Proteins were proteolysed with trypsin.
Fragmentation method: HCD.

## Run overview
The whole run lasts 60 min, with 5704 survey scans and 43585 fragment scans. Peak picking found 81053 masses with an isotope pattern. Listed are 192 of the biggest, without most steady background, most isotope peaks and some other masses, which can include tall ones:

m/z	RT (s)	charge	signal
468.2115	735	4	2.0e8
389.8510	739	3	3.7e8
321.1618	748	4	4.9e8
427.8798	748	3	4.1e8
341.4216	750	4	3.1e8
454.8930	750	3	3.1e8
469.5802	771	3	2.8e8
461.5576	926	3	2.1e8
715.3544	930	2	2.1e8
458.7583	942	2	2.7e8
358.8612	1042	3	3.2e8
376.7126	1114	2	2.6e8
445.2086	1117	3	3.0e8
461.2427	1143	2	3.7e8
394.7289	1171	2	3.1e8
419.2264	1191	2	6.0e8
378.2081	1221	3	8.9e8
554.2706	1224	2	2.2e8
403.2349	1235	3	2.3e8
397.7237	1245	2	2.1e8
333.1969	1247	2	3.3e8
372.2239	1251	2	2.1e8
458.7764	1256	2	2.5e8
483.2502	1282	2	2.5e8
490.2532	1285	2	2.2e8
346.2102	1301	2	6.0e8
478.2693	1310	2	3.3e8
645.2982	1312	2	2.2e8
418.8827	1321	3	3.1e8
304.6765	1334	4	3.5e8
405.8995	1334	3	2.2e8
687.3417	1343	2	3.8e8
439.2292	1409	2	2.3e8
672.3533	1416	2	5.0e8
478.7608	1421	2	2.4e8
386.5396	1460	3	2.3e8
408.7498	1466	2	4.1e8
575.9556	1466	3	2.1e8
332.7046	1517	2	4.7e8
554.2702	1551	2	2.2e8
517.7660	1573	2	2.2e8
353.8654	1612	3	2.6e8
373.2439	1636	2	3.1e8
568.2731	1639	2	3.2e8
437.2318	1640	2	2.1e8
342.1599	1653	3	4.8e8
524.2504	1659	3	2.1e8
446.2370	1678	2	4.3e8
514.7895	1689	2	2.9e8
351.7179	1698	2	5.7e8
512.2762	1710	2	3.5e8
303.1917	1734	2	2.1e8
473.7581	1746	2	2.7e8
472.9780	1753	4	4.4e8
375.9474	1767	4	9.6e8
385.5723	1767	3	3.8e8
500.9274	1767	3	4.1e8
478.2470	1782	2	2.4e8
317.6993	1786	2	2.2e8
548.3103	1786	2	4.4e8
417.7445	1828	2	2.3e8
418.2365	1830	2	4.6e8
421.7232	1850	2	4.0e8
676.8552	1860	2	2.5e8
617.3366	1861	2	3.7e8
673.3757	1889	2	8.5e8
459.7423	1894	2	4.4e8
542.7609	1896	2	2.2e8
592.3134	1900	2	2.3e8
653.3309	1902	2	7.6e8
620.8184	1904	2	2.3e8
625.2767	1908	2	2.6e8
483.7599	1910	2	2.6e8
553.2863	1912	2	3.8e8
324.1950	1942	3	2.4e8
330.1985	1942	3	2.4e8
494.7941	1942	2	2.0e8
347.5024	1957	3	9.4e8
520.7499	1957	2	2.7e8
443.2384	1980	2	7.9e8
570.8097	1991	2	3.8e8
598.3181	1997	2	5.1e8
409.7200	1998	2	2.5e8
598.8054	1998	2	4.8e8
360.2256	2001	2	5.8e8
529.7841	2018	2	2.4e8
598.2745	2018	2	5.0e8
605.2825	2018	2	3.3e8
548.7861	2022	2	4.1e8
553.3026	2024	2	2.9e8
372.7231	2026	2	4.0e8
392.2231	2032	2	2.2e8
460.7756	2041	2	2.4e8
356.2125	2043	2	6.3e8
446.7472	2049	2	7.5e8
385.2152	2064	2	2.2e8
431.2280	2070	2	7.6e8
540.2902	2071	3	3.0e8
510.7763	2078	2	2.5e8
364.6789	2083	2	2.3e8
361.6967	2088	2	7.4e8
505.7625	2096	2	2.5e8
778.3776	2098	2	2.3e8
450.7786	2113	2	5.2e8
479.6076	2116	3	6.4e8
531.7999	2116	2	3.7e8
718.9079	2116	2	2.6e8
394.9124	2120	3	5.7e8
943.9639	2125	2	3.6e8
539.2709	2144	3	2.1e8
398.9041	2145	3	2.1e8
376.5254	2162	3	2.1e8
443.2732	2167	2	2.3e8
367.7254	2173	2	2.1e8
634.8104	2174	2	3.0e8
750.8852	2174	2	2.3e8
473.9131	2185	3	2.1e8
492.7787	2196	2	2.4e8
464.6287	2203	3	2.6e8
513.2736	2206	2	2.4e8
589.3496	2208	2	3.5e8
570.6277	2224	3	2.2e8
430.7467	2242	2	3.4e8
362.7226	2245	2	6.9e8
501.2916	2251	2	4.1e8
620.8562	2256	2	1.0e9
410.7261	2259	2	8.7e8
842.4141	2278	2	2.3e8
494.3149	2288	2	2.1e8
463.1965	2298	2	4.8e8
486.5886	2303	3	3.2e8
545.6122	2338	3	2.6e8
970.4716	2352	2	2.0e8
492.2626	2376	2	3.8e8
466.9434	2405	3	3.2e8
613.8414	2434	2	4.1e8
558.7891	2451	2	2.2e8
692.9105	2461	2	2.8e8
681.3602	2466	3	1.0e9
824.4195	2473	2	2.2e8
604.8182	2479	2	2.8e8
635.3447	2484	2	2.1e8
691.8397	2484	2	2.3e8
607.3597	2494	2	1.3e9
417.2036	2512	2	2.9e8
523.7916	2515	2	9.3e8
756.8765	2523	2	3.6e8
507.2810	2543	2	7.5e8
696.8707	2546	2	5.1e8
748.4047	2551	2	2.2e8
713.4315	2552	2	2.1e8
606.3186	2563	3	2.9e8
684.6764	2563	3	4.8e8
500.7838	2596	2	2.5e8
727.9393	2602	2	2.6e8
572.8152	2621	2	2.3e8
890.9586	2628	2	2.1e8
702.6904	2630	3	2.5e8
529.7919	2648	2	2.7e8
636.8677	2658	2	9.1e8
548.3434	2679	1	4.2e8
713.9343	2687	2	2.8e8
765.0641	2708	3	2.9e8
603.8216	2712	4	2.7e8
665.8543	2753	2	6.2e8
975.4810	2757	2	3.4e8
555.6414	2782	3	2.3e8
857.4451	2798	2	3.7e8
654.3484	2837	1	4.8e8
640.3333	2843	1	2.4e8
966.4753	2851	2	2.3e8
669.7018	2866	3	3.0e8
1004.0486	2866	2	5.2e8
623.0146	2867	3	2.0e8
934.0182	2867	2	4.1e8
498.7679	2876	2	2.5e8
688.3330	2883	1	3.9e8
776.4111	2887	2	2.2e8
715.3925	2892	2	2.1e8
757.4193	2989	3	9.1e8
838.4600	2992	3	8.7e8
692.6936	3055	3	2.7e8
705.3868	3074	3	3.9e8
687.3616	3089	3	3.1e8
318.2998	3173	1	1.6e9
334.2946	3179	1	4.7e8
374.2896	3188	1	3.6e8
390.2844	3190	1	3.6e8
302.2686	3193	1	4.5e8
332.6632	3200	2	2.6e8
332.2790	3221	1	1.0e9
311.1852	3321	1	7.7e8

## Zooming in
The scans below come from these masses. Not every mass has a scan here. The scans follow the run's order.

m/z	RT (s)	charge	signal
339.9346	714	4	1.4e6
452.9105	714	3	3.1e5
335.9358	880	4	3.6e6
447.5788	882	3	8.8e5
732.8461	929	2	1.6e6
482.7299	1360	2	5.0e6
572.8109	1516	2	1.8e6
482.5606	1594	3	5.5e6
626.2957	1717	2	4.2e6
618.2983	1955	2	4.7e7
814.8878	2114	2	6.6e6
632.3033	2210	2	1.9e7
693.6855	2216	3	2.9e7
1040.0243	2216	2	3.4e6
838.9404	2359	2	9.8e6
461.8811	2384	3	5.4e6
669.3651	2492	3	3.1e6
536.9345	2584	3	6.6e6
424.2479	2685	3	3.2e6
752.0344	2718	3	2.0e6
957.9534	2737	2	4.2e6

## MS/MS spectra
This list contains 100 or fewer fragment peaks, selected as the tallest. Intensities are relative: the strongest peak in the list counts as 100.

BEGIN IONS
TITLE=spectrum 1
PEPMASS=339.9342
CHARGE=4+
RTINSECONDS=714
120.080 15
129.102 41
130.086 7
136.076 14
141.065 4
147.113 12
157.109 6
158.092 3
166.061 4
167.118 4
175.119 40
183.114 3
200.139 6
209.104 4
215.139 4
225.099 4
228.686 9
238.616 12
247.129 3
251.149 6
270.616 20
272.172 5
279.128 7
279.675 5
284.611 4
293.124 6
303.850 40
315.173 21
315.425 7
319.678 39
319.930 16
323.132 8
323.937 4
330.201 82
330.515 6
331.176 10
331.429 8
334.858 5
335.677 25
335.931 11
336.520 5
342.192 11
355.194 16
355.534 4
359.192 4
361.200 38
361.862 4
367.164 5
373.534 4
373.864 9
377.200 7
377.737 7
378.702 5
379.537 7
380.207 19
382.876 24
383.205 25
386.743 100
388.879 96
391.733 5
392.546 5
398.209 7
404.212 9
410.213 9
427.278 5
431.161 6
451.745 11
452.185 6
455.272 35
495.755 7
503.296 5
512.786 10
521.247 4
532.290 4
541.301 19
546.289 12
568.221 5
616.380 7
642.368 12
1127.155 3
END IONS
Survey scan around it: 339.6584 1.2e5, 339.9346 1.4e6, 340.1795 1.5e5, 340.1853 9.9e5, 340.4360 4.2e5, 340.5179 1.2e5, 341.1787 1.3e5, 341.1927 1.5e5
Matched peaks:
175.119 y1 +R
279.675 y4++ +NLR
330.201 y5++ +T
386.743 y6++ +L
455.272 y7++ +H
303.850 y7+++
512.786 y8++ +D
342.192 y8+++
541.301 y9++ +G
361.200 y9+++
410.213 y10+++ +M(ox)
293.124 b5++
157.109 y1-H2O
158.092 y1-NH3
427.278 y3-NH3
642.368 y5-NH3
377.737 y6-H2O++
532.290 y9-H2O++
431.161 b4-NH3
521.247 b5-CH4SO
568.221 b5-NH3
284.611 b5-NH3++
323.937 precursor-CH4SO++++
335.677 precursor-NH3++++
215.139 internal LT
251.149 internal HL
335.931 precursor-NH3++++ 13C
Peptide matches:
- KM(ox)GDHLTNLRR | almost certain, 99%

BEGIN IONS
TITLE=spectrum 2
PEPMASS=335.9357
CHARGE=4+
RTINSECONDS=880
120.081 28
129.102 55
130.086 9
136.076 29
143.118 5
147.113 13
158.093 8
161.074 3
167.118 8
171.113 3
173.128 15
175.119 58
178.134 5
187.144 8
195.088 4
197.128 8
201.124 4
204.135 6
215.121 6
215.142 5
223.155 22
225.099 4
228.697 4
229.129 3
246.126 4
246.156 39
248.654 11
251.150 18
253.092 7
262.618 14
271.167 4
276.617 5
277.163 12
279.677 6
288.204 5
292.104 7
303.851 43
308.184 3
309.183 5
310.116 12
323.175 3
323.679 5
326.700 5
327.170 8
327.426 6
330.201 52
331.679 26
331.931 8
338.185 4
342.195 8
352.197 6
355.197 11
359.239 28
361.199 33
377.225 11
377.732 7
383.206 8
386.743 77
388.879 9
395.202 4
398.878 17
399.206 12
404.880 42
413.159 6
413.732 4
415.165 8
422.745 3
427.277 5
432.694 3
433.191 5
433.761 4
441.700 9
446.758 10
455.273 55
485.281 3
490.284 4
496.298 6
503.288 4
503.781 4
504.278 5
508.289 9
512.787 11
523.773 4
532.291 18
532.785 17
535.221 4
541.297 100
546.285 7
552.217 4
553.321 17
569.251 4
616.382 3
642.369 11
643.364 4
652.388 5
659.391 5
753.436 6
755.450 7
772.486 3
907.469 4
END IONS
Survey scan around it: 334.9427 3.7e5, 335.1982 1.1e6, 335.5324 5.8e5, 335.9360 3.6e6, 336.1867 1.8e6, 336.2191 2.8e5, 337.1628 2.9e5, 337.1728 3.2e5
Relative to scan 1, the neutral mass is about 15.99 Da lighter. Shared peaks include scan 1's y5++, y6++, y7++, y7+++, y8++, y8+++, y9++ and y9+++. Shifted by that mass, divided by the ion's charge: that scan's y10+++ to 404.880.
Matched peaks:
175.119 y1 +R
279.677 y4++ +NLR
659.391 y5 +T
330.201 y5++
772.486 y6 +L
386.743 y6++
455.273 y7++ +H
303.851 y7+++
512.787 y8++ +D
342.195 y8+++
541.297 y9++ +G
361.199 y9+++
404.880 y10+++ +M
569.251 b5
158.093 y1-NH3
427.277 y3-NH3
271.167 y4-NH3++
642.369 y5-NH3
755.450 y6-NH3
446.758 y7-NH3++
503.781 y8-H2O++
504.278 y8-NH3++
532.291 y9-H2O++
532.785 y9-NH3++
415.165 b4-NH3
276.617 b5-NH3++
331.679 precursor-NH3++++
223.155 internal HL-CO
225.099 internal DH-CO
251.150 internal HL
253.092 internal DH
310.116 internal GDH
352.197 internal HLT
485.281 internal TNLR
331.931 precursor-NH3++++ 13C
Peptide matches:
- KMGDHLTNLRR | almost certain, 99%

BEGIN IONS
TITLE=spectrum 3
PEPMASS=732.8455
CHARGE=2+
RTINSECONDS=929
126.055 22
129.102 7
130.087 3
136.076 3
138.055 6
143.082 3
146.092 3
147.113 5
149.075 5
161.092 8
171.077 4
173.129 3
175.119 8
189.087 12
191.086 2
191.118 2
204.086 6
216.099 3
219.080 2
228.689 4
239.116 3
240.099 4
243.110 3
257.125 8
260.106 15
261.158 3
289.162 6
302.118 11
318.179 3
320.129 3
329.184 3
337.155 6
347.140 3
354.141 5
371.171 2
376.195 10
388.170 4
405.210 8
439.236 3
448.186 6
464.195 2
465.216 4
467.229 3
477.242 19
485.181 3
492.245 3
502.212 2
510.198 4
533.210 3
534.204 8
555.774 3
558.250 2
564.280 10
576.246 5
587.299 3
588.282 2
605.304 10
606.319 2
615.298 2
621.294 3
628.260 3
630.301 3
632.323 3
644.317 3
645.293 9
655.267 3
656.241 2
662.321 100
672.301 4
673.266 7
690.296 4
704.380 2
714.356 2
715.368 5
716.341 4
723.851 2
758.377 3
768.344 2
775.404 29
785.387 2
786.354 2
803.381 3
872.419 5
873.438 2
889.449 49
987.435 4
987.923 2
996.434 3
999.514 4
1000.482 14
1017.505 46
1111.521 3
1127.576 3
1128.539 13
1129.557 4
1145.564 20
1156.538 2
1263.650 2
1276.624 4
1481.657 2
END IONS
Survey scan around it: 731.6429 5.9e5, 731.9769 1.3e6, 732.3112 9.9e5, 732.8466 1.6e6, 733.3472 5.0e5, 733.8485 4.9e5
Matched peaks:
175.119 y1 +R
289.162 y2 +N
376.195 y3 +S
477.242 y4 +T
605.304 y5 +Q
662.321 y6 +G
775.404 y7 +I
889.449 y8 +N
1017.505 y9 +Q
1145.564 y10 +Q
189.087 b2 +TS
320.129 b3 +M
448.186 b4 +Q
576.246 b5 +Q
690.296 b6 +N
803.381 b7 +I
588.282 y5-NH3
644.317 y6-H2O
645.293 y6-NH3
758.377 y7-NH3
872.419 y8-NH3
1000.482 y9-NH3
1128.539 y10-NH3
564.280 y10-H2O++
630.301 y11-NH3++
171.077 b2-H2O
302.118 b3-H2O
673.266 b6-NH3
786.354 b7-NH3
161.092 a2
723.851 precursor-H2O++
191.086 internal SM-CO
219.080 internal SM
243.110 internal QN
257.125 internal QQ
260.106 internal MQ
347.140 internal SMQ
502.212 internal MQQN
Peptide matches:
- TSMQQNIGQTSNR | almost certain, 99%

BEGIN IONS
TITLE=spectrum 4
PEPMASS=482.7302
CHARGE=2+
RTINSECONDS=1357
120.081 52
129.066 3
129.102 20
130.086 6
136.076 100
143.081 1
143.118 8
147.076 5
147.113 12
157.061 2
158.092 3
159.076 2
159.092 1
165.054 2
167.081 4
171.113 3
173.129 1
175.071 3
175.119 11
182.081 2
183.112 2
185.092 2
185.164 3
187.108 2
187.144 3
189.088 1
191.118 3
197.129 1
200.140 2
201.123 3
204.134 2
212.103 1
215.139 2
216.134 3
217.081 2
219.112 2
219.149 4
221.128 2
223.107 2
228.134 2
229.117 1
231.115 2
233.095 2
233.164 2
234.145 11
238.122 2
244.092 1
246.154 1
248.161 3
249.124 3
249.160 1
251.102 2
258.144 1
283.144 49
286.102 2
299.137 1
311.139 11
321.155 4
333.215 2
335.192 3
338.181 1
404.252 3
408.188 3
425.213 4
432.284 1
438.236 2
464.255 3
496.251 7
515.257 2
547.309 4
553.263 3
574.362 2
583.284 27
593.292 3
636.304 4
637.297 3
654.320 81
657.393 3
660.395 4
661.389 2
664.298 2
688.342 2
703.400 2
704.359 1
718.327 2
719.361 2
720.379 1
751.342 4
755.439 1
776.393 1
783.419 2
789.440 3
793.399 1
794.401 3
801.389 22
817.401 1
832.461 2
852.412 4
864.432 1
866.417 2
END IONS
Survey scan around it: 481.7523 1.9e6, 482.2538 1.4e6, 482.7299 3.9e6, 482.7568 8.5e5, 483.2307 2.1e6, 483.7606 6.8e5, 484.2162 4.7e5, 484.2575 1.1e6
Matched peaks:
175.119 y1 +R
338.181 y2 +Y
425.213 y3 +S
496.251 y4 +A
583.284 y5 +S
654.320 y6 +A
801.389 y7 +F
311.139 b2 +YF
158.092 y1-NH3
321.155 y2-NH3
408.188 y3-NH3
636.304 y6-H2O
637.297 y6-NH3
283.144 a2
159.076 internal AS
191.118 internal FA-CO
219.112 internal FA
223.107 internal SY-CO
251.102 internal SY
120.081 immonium F
136.076 immonium Y
Peptide matches:
- YFASASYR | almost certain, 99%

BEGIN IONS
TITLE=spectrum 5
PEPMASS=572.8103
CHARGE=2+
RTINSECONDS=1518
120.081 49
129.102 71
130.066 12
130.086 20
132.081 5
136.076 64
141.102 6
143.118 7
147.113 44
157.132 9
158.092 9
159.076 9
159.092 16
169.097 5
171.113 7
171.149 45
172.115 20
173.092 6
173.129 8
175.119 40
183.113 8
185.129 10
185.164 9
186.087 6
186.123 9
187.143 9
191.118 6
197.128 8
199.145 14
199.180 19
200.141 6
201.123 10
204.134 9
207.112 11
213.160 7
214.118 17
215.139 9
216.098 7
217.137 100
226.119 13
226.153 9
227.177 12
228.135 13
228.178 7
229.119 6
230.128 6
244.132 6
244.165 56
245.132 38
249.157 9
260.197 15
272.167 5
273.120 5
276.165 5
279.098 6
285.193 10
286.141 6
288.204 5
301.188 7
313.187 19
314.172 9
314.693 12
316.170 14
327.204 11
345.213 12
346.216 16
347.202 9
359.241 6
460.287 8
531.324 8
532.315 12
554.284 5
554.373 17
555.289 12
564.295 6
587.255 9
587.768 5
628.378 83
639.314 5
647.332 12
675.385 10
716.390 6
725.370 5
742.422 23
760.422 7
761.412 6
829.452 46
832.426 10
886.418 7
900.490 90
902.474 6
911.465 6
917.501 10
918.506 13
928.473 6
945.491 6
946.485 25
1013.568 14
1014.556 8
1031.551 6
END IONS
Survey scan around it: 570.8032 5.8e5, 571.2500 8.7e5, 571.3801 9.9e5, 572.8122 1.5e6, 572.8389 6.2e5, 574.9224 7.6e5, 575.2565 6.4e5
Matched peaks:
175.119 y1 +R
276.165 y2 +T
347.202 y3 +A
460.287 y4 +I
531.324 y5 +A
628.378 y6 +P
314.693 y6++
742.422 y7 +N
829.452 y8 +S
900.490 y9 +A
1013.568 y10 +L
245.132 b2 +ML
316.170 b3 +A
158.092 y1-NH3
217.137 a2
564.295 precursor-NH3++
273.120 internal ASN
Peptide matches:
- MLASNPAIATR | almost certain, 99%

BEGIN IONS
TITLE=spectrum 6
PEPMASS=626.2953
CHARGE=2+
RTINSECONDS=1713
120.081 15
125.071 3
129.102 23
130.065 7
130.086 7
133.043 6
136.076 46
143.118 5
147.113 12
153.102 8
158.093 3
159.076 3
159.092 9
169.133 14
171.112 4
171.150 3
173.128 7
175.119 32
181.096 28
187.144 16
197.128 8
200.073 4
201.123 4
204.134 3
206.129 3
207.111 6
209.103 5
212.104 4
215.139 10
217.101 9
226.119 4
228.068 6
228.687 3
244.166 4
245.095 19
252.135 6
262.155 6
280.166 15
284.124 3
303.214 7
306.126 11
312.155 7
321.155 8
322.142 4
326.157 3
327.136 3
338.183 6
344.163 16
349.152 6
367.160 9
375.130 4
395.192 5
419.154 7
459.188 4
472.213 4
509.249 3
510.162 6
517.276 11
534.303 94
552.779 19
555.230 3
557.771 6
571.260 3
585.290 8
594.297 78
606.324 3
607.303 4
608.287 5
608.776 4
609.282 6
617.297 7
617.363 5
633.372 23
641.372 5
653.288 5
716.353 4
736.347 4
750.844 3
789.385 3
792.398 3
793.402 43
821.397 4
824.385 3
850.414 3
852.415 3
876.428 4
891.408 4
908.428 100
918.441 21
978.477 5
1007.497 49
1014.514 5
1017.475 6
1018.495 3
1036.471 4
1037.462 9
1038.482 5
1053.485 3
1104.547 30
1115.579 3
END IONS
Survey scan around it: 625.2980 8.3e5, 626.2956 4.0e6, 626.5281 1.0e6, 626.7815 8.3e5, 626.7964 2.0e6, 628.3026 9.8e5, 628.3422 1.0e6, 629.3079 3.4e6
Matched peaks:
175.119 y1 +R
338.183 y2 +Y
534.303 y4 +PV
633.372 y5 +V
793.402 y6 +C(cam)
908.428 y7 +D
1007.497 y8 +V
1104.547 y9 +P
552.779 y9++
245.095 b2 +M(ox)P
344.163 b3 +V
459.188 b4 +D
158.093 y1-NH3
321.155 y2-NH3
517.276 y4-NH3
891.408 y7-NH3
181.096 b2-CH4SO
280.166 b3-CH4SO
326.157 b3-H2O
395.192 b4-CH4SO
850.414 b8-CH4SO
217.101 a2
594.297 precursor-CH4SO++
617.297 precursor-H2O++
169.133 internal PV-CO
197.128 internal PV
312.155 internal PVD
375.130 internal VDC(cam)
133.043 immonium C(cam)
136.076 immonium Y
Peptide matches:
- M(ox)PVDC(cam)VPVYR | almost certain, 99%

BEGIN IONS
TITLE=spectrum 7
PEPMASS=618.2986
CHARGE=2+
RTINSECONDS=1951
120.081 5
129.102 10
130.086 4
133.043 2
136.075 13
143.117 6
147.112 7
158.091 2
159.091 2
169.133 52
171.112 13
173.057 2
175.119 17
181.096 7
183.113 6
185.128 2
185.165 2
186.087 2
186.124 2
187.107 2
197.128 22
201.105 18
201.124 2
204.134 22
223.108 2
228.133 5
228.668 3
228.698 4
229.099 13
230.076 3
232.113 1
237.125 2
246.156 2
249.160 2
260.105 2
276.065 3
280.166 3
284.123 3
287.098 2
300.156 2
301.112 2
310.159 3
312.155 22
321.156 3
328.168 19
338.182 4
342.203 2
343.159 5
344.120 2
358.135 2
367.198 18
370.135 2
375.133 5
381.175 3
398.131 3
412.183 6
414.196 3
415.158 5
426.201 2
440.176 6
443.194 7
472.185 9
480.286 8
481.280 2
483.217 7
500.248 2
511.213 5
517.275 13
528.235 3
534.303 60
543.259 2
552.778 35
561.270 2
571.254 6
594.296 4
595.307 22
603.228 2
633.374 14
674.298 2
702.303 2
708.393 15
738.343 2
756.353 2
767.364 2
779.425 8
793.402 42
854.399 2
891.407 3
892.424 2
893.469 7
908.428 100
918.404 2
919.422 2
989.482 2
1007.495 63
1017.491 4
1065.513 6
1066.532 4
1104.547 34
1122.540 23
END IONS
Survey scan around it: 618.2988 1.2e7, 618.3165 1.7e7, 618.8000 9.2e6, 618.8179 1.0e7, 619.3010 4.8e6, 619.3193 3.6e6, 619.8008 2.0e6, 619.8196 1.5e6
Against scan 6, this peptide measures about 15.99 Da lighter. Recurring here: scan 6's y2, y4, y5, y6, y7, y8, y9 and y9++. Moved by the same mass: that scan's b2 to 229.099, b3 to 328.168, b4 to 443.194.
Matched peaks:
175.119 y1 +R
338.182 y2 +Y
534.303 y4 +PV
633.374 y5 +V
793.402 y6 +C(cam)
908.428 y7 +D
1007.495 y8 +V
1104.547 y9 +P
552.778 y9++
229.099 b2 +MP
328.168 b3 +V
443.194 b4 +D
603.228 b5 +C(cam)
158.091 y1-NH3
321.156 y2-NH3
517.275 y4-NH3
891.407 y7-NH3
989.482 y8-H2O
310.159 b3-H2O
201.105 a2
169.133 internal PV-CO
197.128 internal PV
232.113 internal C(cam)V-CO
260.105 internal C(cam)V
276.065 internal DC(cam)
312.155 internal PVD
375.133 internal VDC(cam)
472.185 internal PVDC(cam)
571.254 internal PVDC(cam)V
133.043 immonium C(cam)
136.075 immonium Y
Peptide matches:
- MPVDC(cam)VPVYR | almost certain, 99%

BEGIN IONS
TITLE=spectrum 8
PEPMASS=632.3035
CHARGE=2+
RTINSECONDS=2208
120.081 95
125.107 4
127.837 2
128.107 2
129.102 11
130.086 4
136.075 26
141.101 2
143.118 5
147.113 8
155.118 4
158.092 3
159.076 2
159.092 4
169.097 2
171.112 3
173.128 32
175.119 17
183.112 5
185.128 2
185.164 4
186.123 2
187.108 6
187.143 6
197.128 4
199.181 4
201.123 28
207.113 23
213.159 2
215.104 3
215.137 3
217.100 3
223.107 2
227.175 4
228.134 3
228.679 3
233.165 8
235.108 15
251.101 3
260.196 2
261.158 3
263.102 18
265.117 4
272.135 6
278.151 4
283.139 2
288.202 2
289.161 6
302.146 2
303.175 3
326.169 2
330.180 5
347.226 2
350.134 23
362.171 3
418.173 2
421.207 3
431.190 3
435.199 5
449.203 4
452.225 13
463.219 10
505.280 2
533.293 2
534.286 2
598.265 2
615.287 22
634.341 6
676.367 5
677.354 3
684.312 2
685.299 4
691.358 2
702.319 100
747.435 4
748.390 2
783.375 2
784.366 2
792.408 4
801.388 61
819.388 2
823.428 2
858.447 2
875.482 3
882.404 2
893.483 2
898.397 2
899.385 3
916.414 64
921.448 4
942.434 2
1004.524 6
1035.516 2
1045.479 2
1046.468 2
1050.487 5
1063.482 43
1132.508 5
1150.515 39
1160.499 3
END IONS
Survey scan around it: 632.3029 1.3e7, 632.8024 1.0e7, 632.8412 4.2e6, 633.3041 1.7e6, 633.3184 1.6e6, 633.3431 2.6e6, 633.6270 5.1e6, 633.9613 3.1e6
Matched peaks:
175.119 y1 +R
289.161 y2 +N
452.225 y3 +Y
615.287 y4 +Y
702.319 y5 +S
801.388 y6 +V
916.414 y7 +D
1063.482 y8 +F
1150.515 y9 +S
201.123 b2 +LS
463.219 b4 +FD
158.092 y1-NH3
272.135 y2-NH3
435.199 y3-NH3
598.265 y4-NH3
684.312 y5-H2O
685.299 y5-NH3
783.375 y6-H2O
784.366 y6-NH3
898.397 y7-H2O
899.385 y7-NH3
1045.479 y8-H2O
1132.508 y9-H2O
183.112 b2-H2O
330.180 b3-H2O
173.128 a2
169.097 internal VS-H2O
187.108 internal VS
207.113 internal SF-CO
215.104 internal DV
223.107 internal SY-CO
235.108 internal SF
251.101 internal SY
263.102 internal FD
350.134 internal SFD
362.171 internal FDV
449.203 internal SFDV
120.081 immonium F
136.075 immonium Y
Peptide matches:
- LSFDVSYYNR | almost certain, 99%

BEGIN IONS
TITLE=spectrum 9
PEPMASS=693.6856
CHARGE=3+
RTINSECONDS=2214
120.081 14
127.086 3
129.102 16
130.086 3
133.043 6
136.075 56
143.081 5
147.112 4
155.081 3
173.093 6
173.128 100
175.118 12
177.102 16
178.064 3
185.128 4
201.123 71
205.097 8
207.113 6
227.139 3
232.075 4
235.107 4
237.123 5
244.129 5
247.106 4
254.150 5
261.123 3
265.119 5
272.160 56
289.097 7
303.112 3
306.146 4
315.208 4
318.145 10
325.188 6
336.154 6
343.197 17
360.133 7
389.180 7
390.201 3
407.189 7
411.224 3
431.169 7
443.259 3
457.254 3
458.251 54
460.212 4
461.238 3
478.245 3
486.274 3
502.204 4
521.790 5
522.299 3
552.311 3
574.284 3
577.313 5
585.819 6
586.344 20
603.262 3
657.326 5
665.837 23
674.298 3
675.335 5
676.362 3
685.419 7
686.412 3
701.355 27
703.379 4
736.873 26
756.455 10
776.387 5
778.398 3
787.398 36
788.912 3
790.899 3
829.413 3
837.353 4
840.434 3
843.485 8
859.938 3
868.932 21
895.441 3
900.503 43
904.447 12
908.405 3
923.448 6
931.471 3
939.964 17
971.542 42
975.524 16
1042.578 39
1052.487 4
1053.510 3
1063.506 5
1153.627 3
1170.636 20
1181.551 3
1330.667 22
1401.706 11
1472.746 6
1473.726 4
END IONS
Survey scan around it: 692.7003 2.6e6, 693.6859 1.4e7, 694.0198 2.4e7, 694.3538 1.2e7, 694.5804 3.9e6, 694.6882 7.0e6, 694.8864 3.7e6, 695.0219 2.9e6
Matched peaks:
175.118 y1 +R
458.251 y3 +PW
586.344 y4 +K
685.419 y5 +V
756.455 y6 +A
843.485 y7 +S
900.503 y8 +G
971.542 y9 +A
486.274 y9++
1042.578 y10 +A
521.790 y10++
1170.636 y11 +Q
585.819 y11++
1330.667 y12 +C(cam)
665.837 y12++
1401.706 y13 +A
701.355 y13++
1472.746 y14 +A
736.873 y14++
787.398 y15++ +T
868.932 y16++ +Y
904.447 y17++ +A
939.964 y18++ +A
201.123 b2 +SL
272.160 b3 +A
343.197 b4 +A
577.313 y11-NH3++
657.326 y12-NH3++
778.398 y15-H2O++
895.441 y17-H2O++
254.150 b3-H2O
325.188 b4-H2O
173.128 a2
143.081 internal AA
155.081 internal TA-H2O
173.093 internal TA
185.128 internal LA
207.113 internal AY-CO
232.075 internal AC(cam)
235.107 internal AY
237.123 internal YT-CO
244.129 internal TAA
247.106 internal YT-H2O
265.119 internal YT
289.097 internal C(cam)Q
303.112 internal AAC(cam)
306.146 internal AAY
318.145 internal AYT-H2O
336.154 internal AYT
360.133 internal AC(cam)Q
407.189 internal AAYT
431.169 internal AAC(cam)Q
133.043 immonium C(cam)
136.075 immonium Y
Peptide matches:
- SLAAYTAAC(cam)QAAGSAVKPWR | almost certain, 99%

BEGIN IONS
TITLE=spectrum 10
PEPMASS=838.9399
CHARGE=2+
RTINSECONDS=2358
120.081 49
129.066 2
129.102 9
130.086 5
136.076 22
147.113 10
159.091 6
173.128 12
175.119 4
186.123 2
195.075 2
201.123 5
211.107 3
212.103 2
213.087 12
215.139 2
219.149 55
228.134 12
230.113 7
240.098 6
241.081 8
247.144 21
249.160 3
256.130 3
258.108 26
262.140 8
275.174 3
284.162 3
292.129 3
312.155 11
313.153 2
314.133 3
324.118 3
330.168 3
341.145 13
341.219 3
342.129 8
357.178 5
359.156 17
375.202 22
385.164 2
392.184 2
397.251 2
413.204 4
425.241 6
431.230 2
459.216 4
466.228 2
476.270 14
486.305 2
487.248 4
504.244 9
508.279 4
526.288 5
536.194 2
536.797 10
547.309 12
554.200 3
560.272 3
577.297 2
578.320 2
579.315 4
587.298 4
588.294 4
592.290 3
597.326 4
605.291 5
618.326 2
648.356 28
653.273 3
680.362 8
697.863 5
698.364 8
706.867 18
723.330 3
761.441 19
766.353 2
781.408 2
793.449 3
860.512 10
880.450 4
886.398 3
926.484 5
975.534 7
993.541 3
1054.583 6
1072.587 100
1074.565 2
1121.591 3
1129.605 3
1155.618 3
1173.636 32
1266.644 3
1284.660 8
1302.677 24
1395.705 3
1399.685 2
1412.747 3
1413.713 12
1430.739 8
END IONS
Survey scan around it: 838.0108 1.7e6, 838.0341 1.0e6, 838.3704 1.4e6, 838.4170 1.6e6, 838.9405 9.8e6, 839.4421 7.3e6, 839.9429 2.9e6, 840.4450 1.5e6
Matched peaks:
147.113 y1 +K
262.140 y2 +D
476.270 y4 +TL
547.309 y5 +A
648.356 y6 +T
761.441 y7 +I
860.512 y8 +V
975.534 y9 +D
1072.587 y10 +P
536.797 y10++
1173.636 y11 +T
1430.739 y13 +QE
247.144 b2 +FV
375.202 b3 +Q
504.244 b4 +E
605.291 b5 +T
129.102 y1-H2O
130.086 y1-NH3
1054.583 y10-H2O
1155.618 y11-H2O
578.320 y11-H2O++
1413.713 y13-NH3
706.867 y13-H2O++
219.149 a2
577.297 a5
213.087 internal PD
215.139 internal IT
228.134 internal VQ
230.113 internal QE-CO
240.098 internal QE-H2O
258.108 internal QE
312.155 internal PDV
314.133 internal TPD
330.168 internal TLD
341.145 internal QET-H2O
357.178 internal VQE
359.156 internal QET
413.204 internal TPDV
425.241 internal PDVI
526.288 internal PDVIT
597.326 internal PDVITA
120.081 immonium F
Peptide matches:
- FVQETPDVITATLDK | almost certain, 99%

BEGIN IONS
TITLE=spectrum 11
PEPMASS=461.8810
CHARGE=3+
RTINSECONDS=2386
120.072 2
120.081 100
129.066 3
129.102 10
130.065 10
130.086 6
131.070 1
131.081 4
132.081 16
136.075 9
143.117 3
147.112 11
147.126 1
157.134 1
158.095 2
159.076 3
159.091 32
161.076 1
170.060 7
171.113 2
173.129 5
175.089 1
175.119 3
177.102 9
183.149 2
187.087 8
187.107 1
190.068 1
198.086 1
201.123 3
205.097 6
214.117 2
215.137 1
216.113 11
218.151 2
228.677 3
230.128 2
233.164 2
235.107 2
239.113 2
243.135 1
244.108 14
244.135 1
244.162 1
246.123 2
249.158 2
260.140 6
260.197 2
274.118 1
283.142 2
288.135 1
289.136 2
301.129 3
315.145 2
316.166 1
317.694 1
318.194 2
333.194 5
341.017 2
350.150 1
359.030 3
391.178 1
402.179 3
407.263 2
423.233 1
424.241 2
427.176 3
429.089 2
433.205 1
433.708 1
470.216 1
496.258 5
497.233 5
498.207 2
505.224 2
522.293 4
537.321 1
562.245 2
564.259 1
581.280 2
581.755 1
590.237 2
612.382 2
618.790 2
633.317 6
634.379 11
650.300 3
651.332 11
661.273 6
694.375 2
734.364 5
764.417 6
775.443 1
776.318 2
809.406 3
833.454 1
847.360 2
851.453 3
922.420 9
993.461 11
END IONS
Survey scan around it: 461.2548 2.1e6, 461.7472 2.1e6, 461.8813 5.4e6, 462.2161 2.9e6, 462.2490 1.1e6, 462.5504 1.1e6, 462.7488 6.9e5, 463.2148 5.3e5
Matched peaks:
147.112 y1 +K
333.194 y2 +W
496.258 y3 +Y
633.317 y4 +H
734.364 y5 +T
433.205 y6++ +M
922.420 y7 +G
993.461 y8 +A
497.233 y8++
618.790 y10++ +GW
205.097 b2 +FG
391.178 b3 +W
129.102 y1-H2O
130.086 y1-NH3
316.166 y2-NH3
581.755 y9-NH3++
187.087 b2-H2O
177.102 a2
129.066 internal AG
216.113 internal GW-CO
239.113 internal TH
244.108 internal GW
301.129 internal HY
315.145 internal GWA
350.150 internal YW
402.179 internal THY
427.176 internal GMTH
120.081 immonium F
136.075 immonium Y
159.091 immonium W
433.708 y6++ 13C
Peptide matches:
- FGWAGMTHYWK | almost certain, 99%

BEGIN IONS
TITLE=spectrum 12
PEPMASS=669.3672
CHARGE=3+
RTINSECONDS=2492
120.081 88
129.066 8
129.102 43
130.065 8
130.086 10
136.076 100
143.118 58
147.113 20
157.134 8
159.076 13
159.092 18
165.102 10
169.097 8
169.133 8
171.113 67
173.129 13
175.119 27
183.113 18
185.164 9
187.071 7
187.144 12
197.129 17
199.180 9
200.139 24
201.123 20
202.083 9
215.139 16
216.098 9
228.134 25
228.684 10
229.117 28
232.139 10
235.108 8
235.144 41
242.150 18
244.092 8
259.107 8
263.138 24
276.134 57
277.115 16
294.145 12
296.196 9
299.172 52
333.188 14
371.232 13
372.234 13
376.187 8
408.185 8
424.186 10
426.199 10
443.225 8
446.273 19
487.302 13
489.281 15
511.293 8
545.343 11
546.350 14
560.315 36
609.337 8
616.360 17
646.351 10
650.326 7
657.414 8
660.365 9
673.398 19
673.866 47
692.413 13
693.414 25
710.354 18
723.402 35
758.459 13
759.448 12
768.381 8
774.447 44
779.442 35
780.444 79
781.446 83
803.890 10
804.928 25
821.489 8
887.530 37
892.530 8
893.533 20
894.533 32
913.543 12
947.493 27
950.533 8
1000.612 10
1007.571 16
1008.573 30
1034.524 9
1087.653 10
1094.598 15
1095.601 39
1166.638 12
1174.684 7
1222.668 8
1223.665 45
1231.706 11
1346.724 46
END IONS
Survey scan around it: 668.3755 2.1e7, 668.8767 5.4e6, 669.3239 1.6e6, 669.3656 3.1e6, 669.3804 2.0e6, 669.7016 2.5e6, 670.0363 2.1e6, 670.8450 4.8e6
Matched peaks:
147.113 y1 +K
489.281 y4 +GER
560.315 y5 +A
673.398 y6 +I
774.447 y7 +T
887.530 y8 +L
1000.612 y9 +L
1087.653 y10 +S
1174.684 y11 +S
1231.706 y12 +G
616.360 y12++
1346.724 y13 +N(deam)
673.866 y13++
723.402 y14++ +V
804.928 y15++ +Y
171.113 b2 +GL
299.172 b3 +Q
660.365 b6 +VYV
129.102 y1-H2O
130.086 y1-NH3
143.118 a2
242.150 internal IAG
136.076 immonium Y
Peptide matches:
- GLQVYVN(deam)GSSLLTIAGERK | almost certain, 99%

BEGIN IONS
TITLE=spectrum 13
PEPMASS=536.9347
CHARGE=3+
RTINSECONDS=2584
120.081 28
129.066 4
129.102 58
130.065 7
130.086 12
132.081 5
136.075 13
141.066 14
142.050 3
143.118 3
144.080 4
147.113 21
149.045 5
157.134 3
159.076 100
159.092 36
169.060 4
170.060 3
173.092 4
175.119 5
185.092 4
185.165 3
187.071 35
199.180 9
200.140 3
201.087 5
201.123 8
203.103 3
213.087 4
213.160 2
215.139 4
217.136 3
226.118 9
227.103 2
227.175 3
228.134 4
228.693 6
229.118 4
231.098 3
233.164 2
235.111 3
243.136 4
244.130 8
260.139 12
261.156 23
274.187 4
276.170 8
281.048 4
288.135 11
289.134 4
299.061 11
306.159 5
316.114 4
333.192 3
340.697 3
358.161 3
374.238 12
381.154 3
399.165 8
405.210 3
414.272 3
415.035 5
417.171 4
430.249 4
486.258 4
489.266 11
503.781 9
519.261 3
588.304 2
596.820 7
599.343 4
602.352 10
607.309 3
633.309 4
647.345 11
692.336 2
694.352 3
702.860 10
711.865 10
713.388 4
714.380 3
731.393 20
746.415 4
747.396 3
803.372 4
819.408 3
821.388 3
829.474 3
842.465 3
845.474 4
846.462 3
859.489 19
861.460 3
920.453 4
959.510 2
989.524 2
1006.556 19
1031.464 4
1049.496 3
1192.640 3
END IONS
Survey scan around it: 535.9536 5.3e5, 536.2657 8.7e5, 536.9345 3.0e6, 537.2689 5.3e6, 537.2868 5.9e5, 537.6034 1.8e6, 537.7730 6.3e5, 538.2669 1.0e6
Matched peaks:
147.113 y1 +K
261.156 y2 +N
374.238 y3 +I
489.266 y4 +D
602.352 y5 +L
731.393 y6 +E
859.489 y7 +K
430.249 y7++
1006.556 y8 +F
503.781 y8++
1192.640 y9 +W
596.820 y9++
647.345 y10++ +T
711.865 y11++ +E
187.071 b2 +DA
316.114 b3 +E
129.102 y1-H2O
130.086 y1-NH3
244.130 y2-NH3
713.388 y6-H2O
842.465 y7-NH3
989.524 y8-NH3
588.304 y9-NH3++
702.860 y11-H2O++
169.060 b2-H2O
159.076 a2
173.092 internal AE-CO
200.140 internal IN-CO
201.087 internal AE
201.123 internal LD-CO
203.103 internal ET-CO
213.087 internal ET-H2O
215.139 internal EL-CO
228.134 internal IN
229.118 internal LD
231.098 internal ET
243.136 internal EL
260.139 internal TW-CO
276.170 internal FK
288.135 internal TW
358.161 internal ELD
405.210 internal FKE
486.258 internal KELD
120.081 immonium F
159.092 immonium W
Peptide matches:
- DAETWFKELDINK | almost certain, 99%

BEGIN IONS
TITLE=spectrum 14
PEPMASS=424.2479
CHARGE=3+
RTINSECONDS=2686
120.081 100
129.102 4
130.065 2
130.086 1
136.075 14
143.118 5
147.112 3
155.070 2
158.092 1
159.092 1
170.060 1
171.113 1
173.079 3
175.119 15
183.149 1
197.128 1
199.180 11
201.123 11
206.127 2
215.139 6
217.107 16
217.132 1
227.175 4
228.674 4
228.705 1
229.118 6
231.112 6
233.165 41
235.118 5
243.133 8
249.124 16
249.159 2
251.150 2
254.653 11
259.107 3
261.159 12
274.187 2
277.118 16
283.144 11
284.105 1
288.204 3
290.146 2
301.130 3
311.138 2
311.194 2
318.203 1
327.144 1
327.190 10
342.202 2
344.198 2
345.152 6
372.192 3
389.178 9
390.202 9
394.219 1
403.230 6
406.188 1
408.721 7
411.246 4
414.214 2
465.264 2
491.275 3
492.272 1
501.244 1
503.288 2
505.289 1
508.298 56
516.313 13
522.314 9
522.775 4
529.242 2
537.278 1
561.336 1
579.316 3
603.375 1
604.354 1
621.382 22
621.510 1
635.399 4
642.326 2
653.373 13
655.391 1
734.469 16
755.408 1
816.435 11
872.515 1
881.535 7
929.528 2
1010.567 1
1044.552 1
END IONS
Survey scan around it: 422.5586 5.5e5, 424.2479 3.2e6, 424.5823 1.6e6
Matched peaks:
175.119 y1 +R
274.187 y2 +V
411.246 y3 +H
206.127 y3++
508.298 y4 +P
254.653 y4++
621.382 y5 +L
311.194 y5++
734.469 y6 +I
881.535 y7 +F
261.159 b2 +FL
390.202 b3 +E
158.092 y1-NH3
394.219 y3-NH3
491.275 y4-NH3
604.354 y5-NH3
372.192 b3-H2O
233.165 a2
199.180 internal IL-CO
215.139 internal LE-CO
227.175 internal IL
235.118 internal PH
243.133 internal LE
249.124 internal EF-CO
259.107 internal EF-H2O
277.118 internal EF
503.288 internal LEFI
120.081 immonium F
Peptide matches:
- FLEFILPHVR | almost certain, 99%

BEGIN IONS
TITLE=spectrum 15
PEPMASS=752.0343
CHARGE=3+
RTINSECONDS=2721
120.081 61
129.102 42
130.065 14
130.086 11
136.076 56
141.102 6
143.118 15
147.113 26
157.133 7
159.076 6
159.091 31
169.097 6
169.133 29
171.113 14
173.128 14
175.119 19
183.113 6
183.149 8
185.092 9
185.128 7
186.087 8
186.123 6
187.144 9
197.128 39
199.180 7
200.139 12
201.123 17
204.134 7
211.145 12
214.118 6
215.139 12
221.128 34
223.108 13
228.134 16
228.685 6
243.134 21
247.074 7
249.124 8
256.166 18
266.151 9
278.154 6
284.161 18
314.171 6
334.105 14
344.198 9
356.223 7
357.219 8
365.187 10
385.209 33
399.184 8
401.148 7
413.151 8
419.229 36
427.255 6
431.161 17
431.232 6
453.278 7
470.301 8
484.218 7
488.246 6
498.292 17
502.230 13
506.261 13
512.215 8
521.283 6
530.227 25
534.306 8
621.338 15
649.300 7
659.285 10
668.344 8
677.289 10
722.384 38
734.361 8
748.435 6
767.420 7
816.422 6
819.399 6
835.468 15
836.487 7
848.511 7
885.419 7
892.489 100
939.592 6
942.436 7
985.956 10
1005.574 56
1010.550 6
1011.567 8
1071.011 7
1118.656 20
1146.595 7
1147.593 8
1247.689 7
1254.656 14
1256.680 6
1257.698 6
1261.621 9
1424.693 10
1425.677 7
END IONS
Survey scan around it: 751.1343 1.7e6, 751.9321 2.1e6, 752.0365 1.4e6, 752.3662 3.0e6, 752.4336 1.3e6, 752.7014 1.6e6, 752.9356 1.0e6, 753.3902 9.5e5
Matched peaks:
147.113 y1 +K
278.154 y2 +M
365.187 y3 +S
521.283 y5 +GV
668.344 y6 +F
767.420 y7 +V
1146.595 y10 +HEL
1261.621 y11 +D
1424.693 y12 +Y
819.399 y14++ +NV
942.436 y16++ +DM
985.956 y17++ +S
1071.011 y19++ +GL
171.113 b2 +LG
129.102 y1-H2O
130.086 y1-NH3
143.118 a2
120.081 immonium F
136.076 immonium Y
1147.593 y10 13C
Peptide matches:
- LGLSDMNVYDHELVFGVSMK | almost certain, 99%

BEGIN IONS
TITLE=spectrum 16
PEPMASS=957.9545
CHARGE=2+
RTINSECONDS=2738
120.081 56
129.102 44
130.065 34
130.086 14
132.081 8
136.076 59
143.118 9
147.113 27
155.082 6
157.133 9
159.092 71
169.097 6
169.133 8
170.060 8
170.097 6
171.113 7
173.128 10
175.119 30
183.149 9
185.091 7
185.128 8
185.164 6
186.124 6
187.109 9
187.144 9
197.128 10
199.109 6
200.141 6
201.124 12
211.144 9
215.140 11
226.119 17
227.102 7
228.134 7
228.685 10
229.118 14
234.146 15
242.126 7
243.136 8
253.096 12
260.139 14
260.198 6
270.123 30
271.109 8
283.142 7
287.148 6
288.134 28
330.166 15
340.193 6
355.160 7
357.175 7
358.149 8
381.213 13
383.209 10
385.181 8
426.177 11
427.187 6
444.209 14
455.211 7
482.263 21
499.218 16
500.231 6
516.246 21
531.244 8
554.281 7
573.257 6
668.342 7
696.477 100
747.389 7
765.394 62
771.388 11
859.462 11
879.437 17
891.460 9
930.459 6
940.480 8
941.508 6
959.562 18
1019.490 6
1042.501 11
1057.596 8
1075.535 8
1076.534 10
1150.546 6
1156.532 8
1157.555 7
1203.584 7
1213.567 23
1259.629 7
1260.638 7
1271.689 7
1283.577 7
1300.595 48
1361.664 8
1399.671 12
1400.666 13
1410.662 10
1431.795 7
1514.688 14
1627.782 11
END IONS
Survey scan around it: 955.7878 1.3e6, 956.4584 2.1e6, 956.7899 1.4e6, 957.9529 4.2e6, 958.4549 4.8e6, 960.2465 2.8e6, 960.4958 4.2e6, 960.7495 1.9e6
Matched peaks:
147.113 y1 +K
234.146 y2 +S
381.213 y3 +F
482.263 y4 +T
668.342 y5 +W
765.394 y6 +P
879.437 y7 +N
1042.501 y8 +Y
1156.532 y9 +N
1213.567 y10 +G
1300.595 y11 +S
1399.671 y12 +V
1514.688 y13 +D
1627.782 y14 +L
288.134 b2 +WT
516.246 b4 +LD
129.102 y1-H2O
130.086 y1-NH3
747.389 y6-H2O
1283.577 y11-NH3
270.123 b2-H2O
383.209 b3-H2O
260.139 a2
169.097 internal VS-H2O
187.109 internal VS
187.144 internal TL-CO
197.128 internal TL-H2O
201.124 internal LD-CO
215.140 internal TL
229.118 internal LD
330.166 internal TLD
120.081 immonium F
136.076 immonium Y
159.092 immonium W
1400.666 y12 13C
Peptide matches:
- WTLDVSGNYNPWTFSK | almost certain, 99%

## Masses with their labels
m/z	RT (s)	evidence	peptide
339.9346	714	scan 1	KM(ox)GDHLTNLRR
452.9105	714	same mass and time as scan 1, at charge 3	KM(ox)GDHLTNLRR
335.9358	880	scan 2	KMGDHLTNLRR
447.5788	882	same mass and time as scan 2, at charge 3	KMGDHLTNLRR
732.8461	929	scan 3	TSMQQNIGQTSNR
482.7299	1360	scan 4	YFASASYR
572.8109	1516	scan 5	MLASNPAIATR
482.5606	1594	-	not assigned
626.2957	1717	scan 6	M(ox)PVDC(cam)VPVYR
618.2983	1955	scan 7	MPVDC(cam)VPVYR
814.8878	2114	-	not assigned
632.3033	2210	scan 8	LSFDVSYYNR
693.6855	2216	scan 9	SLAAYTAAC(cam)QAAGSAVKPWR
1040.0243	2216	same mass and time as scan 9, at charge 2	SLAAYTAAC(cam)QAAGSAVKPWR
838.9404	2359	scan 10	FVQETPDVITATLDK
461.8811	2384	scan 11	FGWAGMTHYWK
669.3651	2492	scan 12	GLQVYVN(deam)GSSLLTIAGERK
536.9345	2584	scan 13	DAETWFKELDINK
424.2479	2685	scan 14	FLEFILPHVR
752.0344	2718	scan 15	LGLSDMNVYDHELVFGVSMK
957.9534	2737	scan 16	WTLDVSGNYNPWTFSK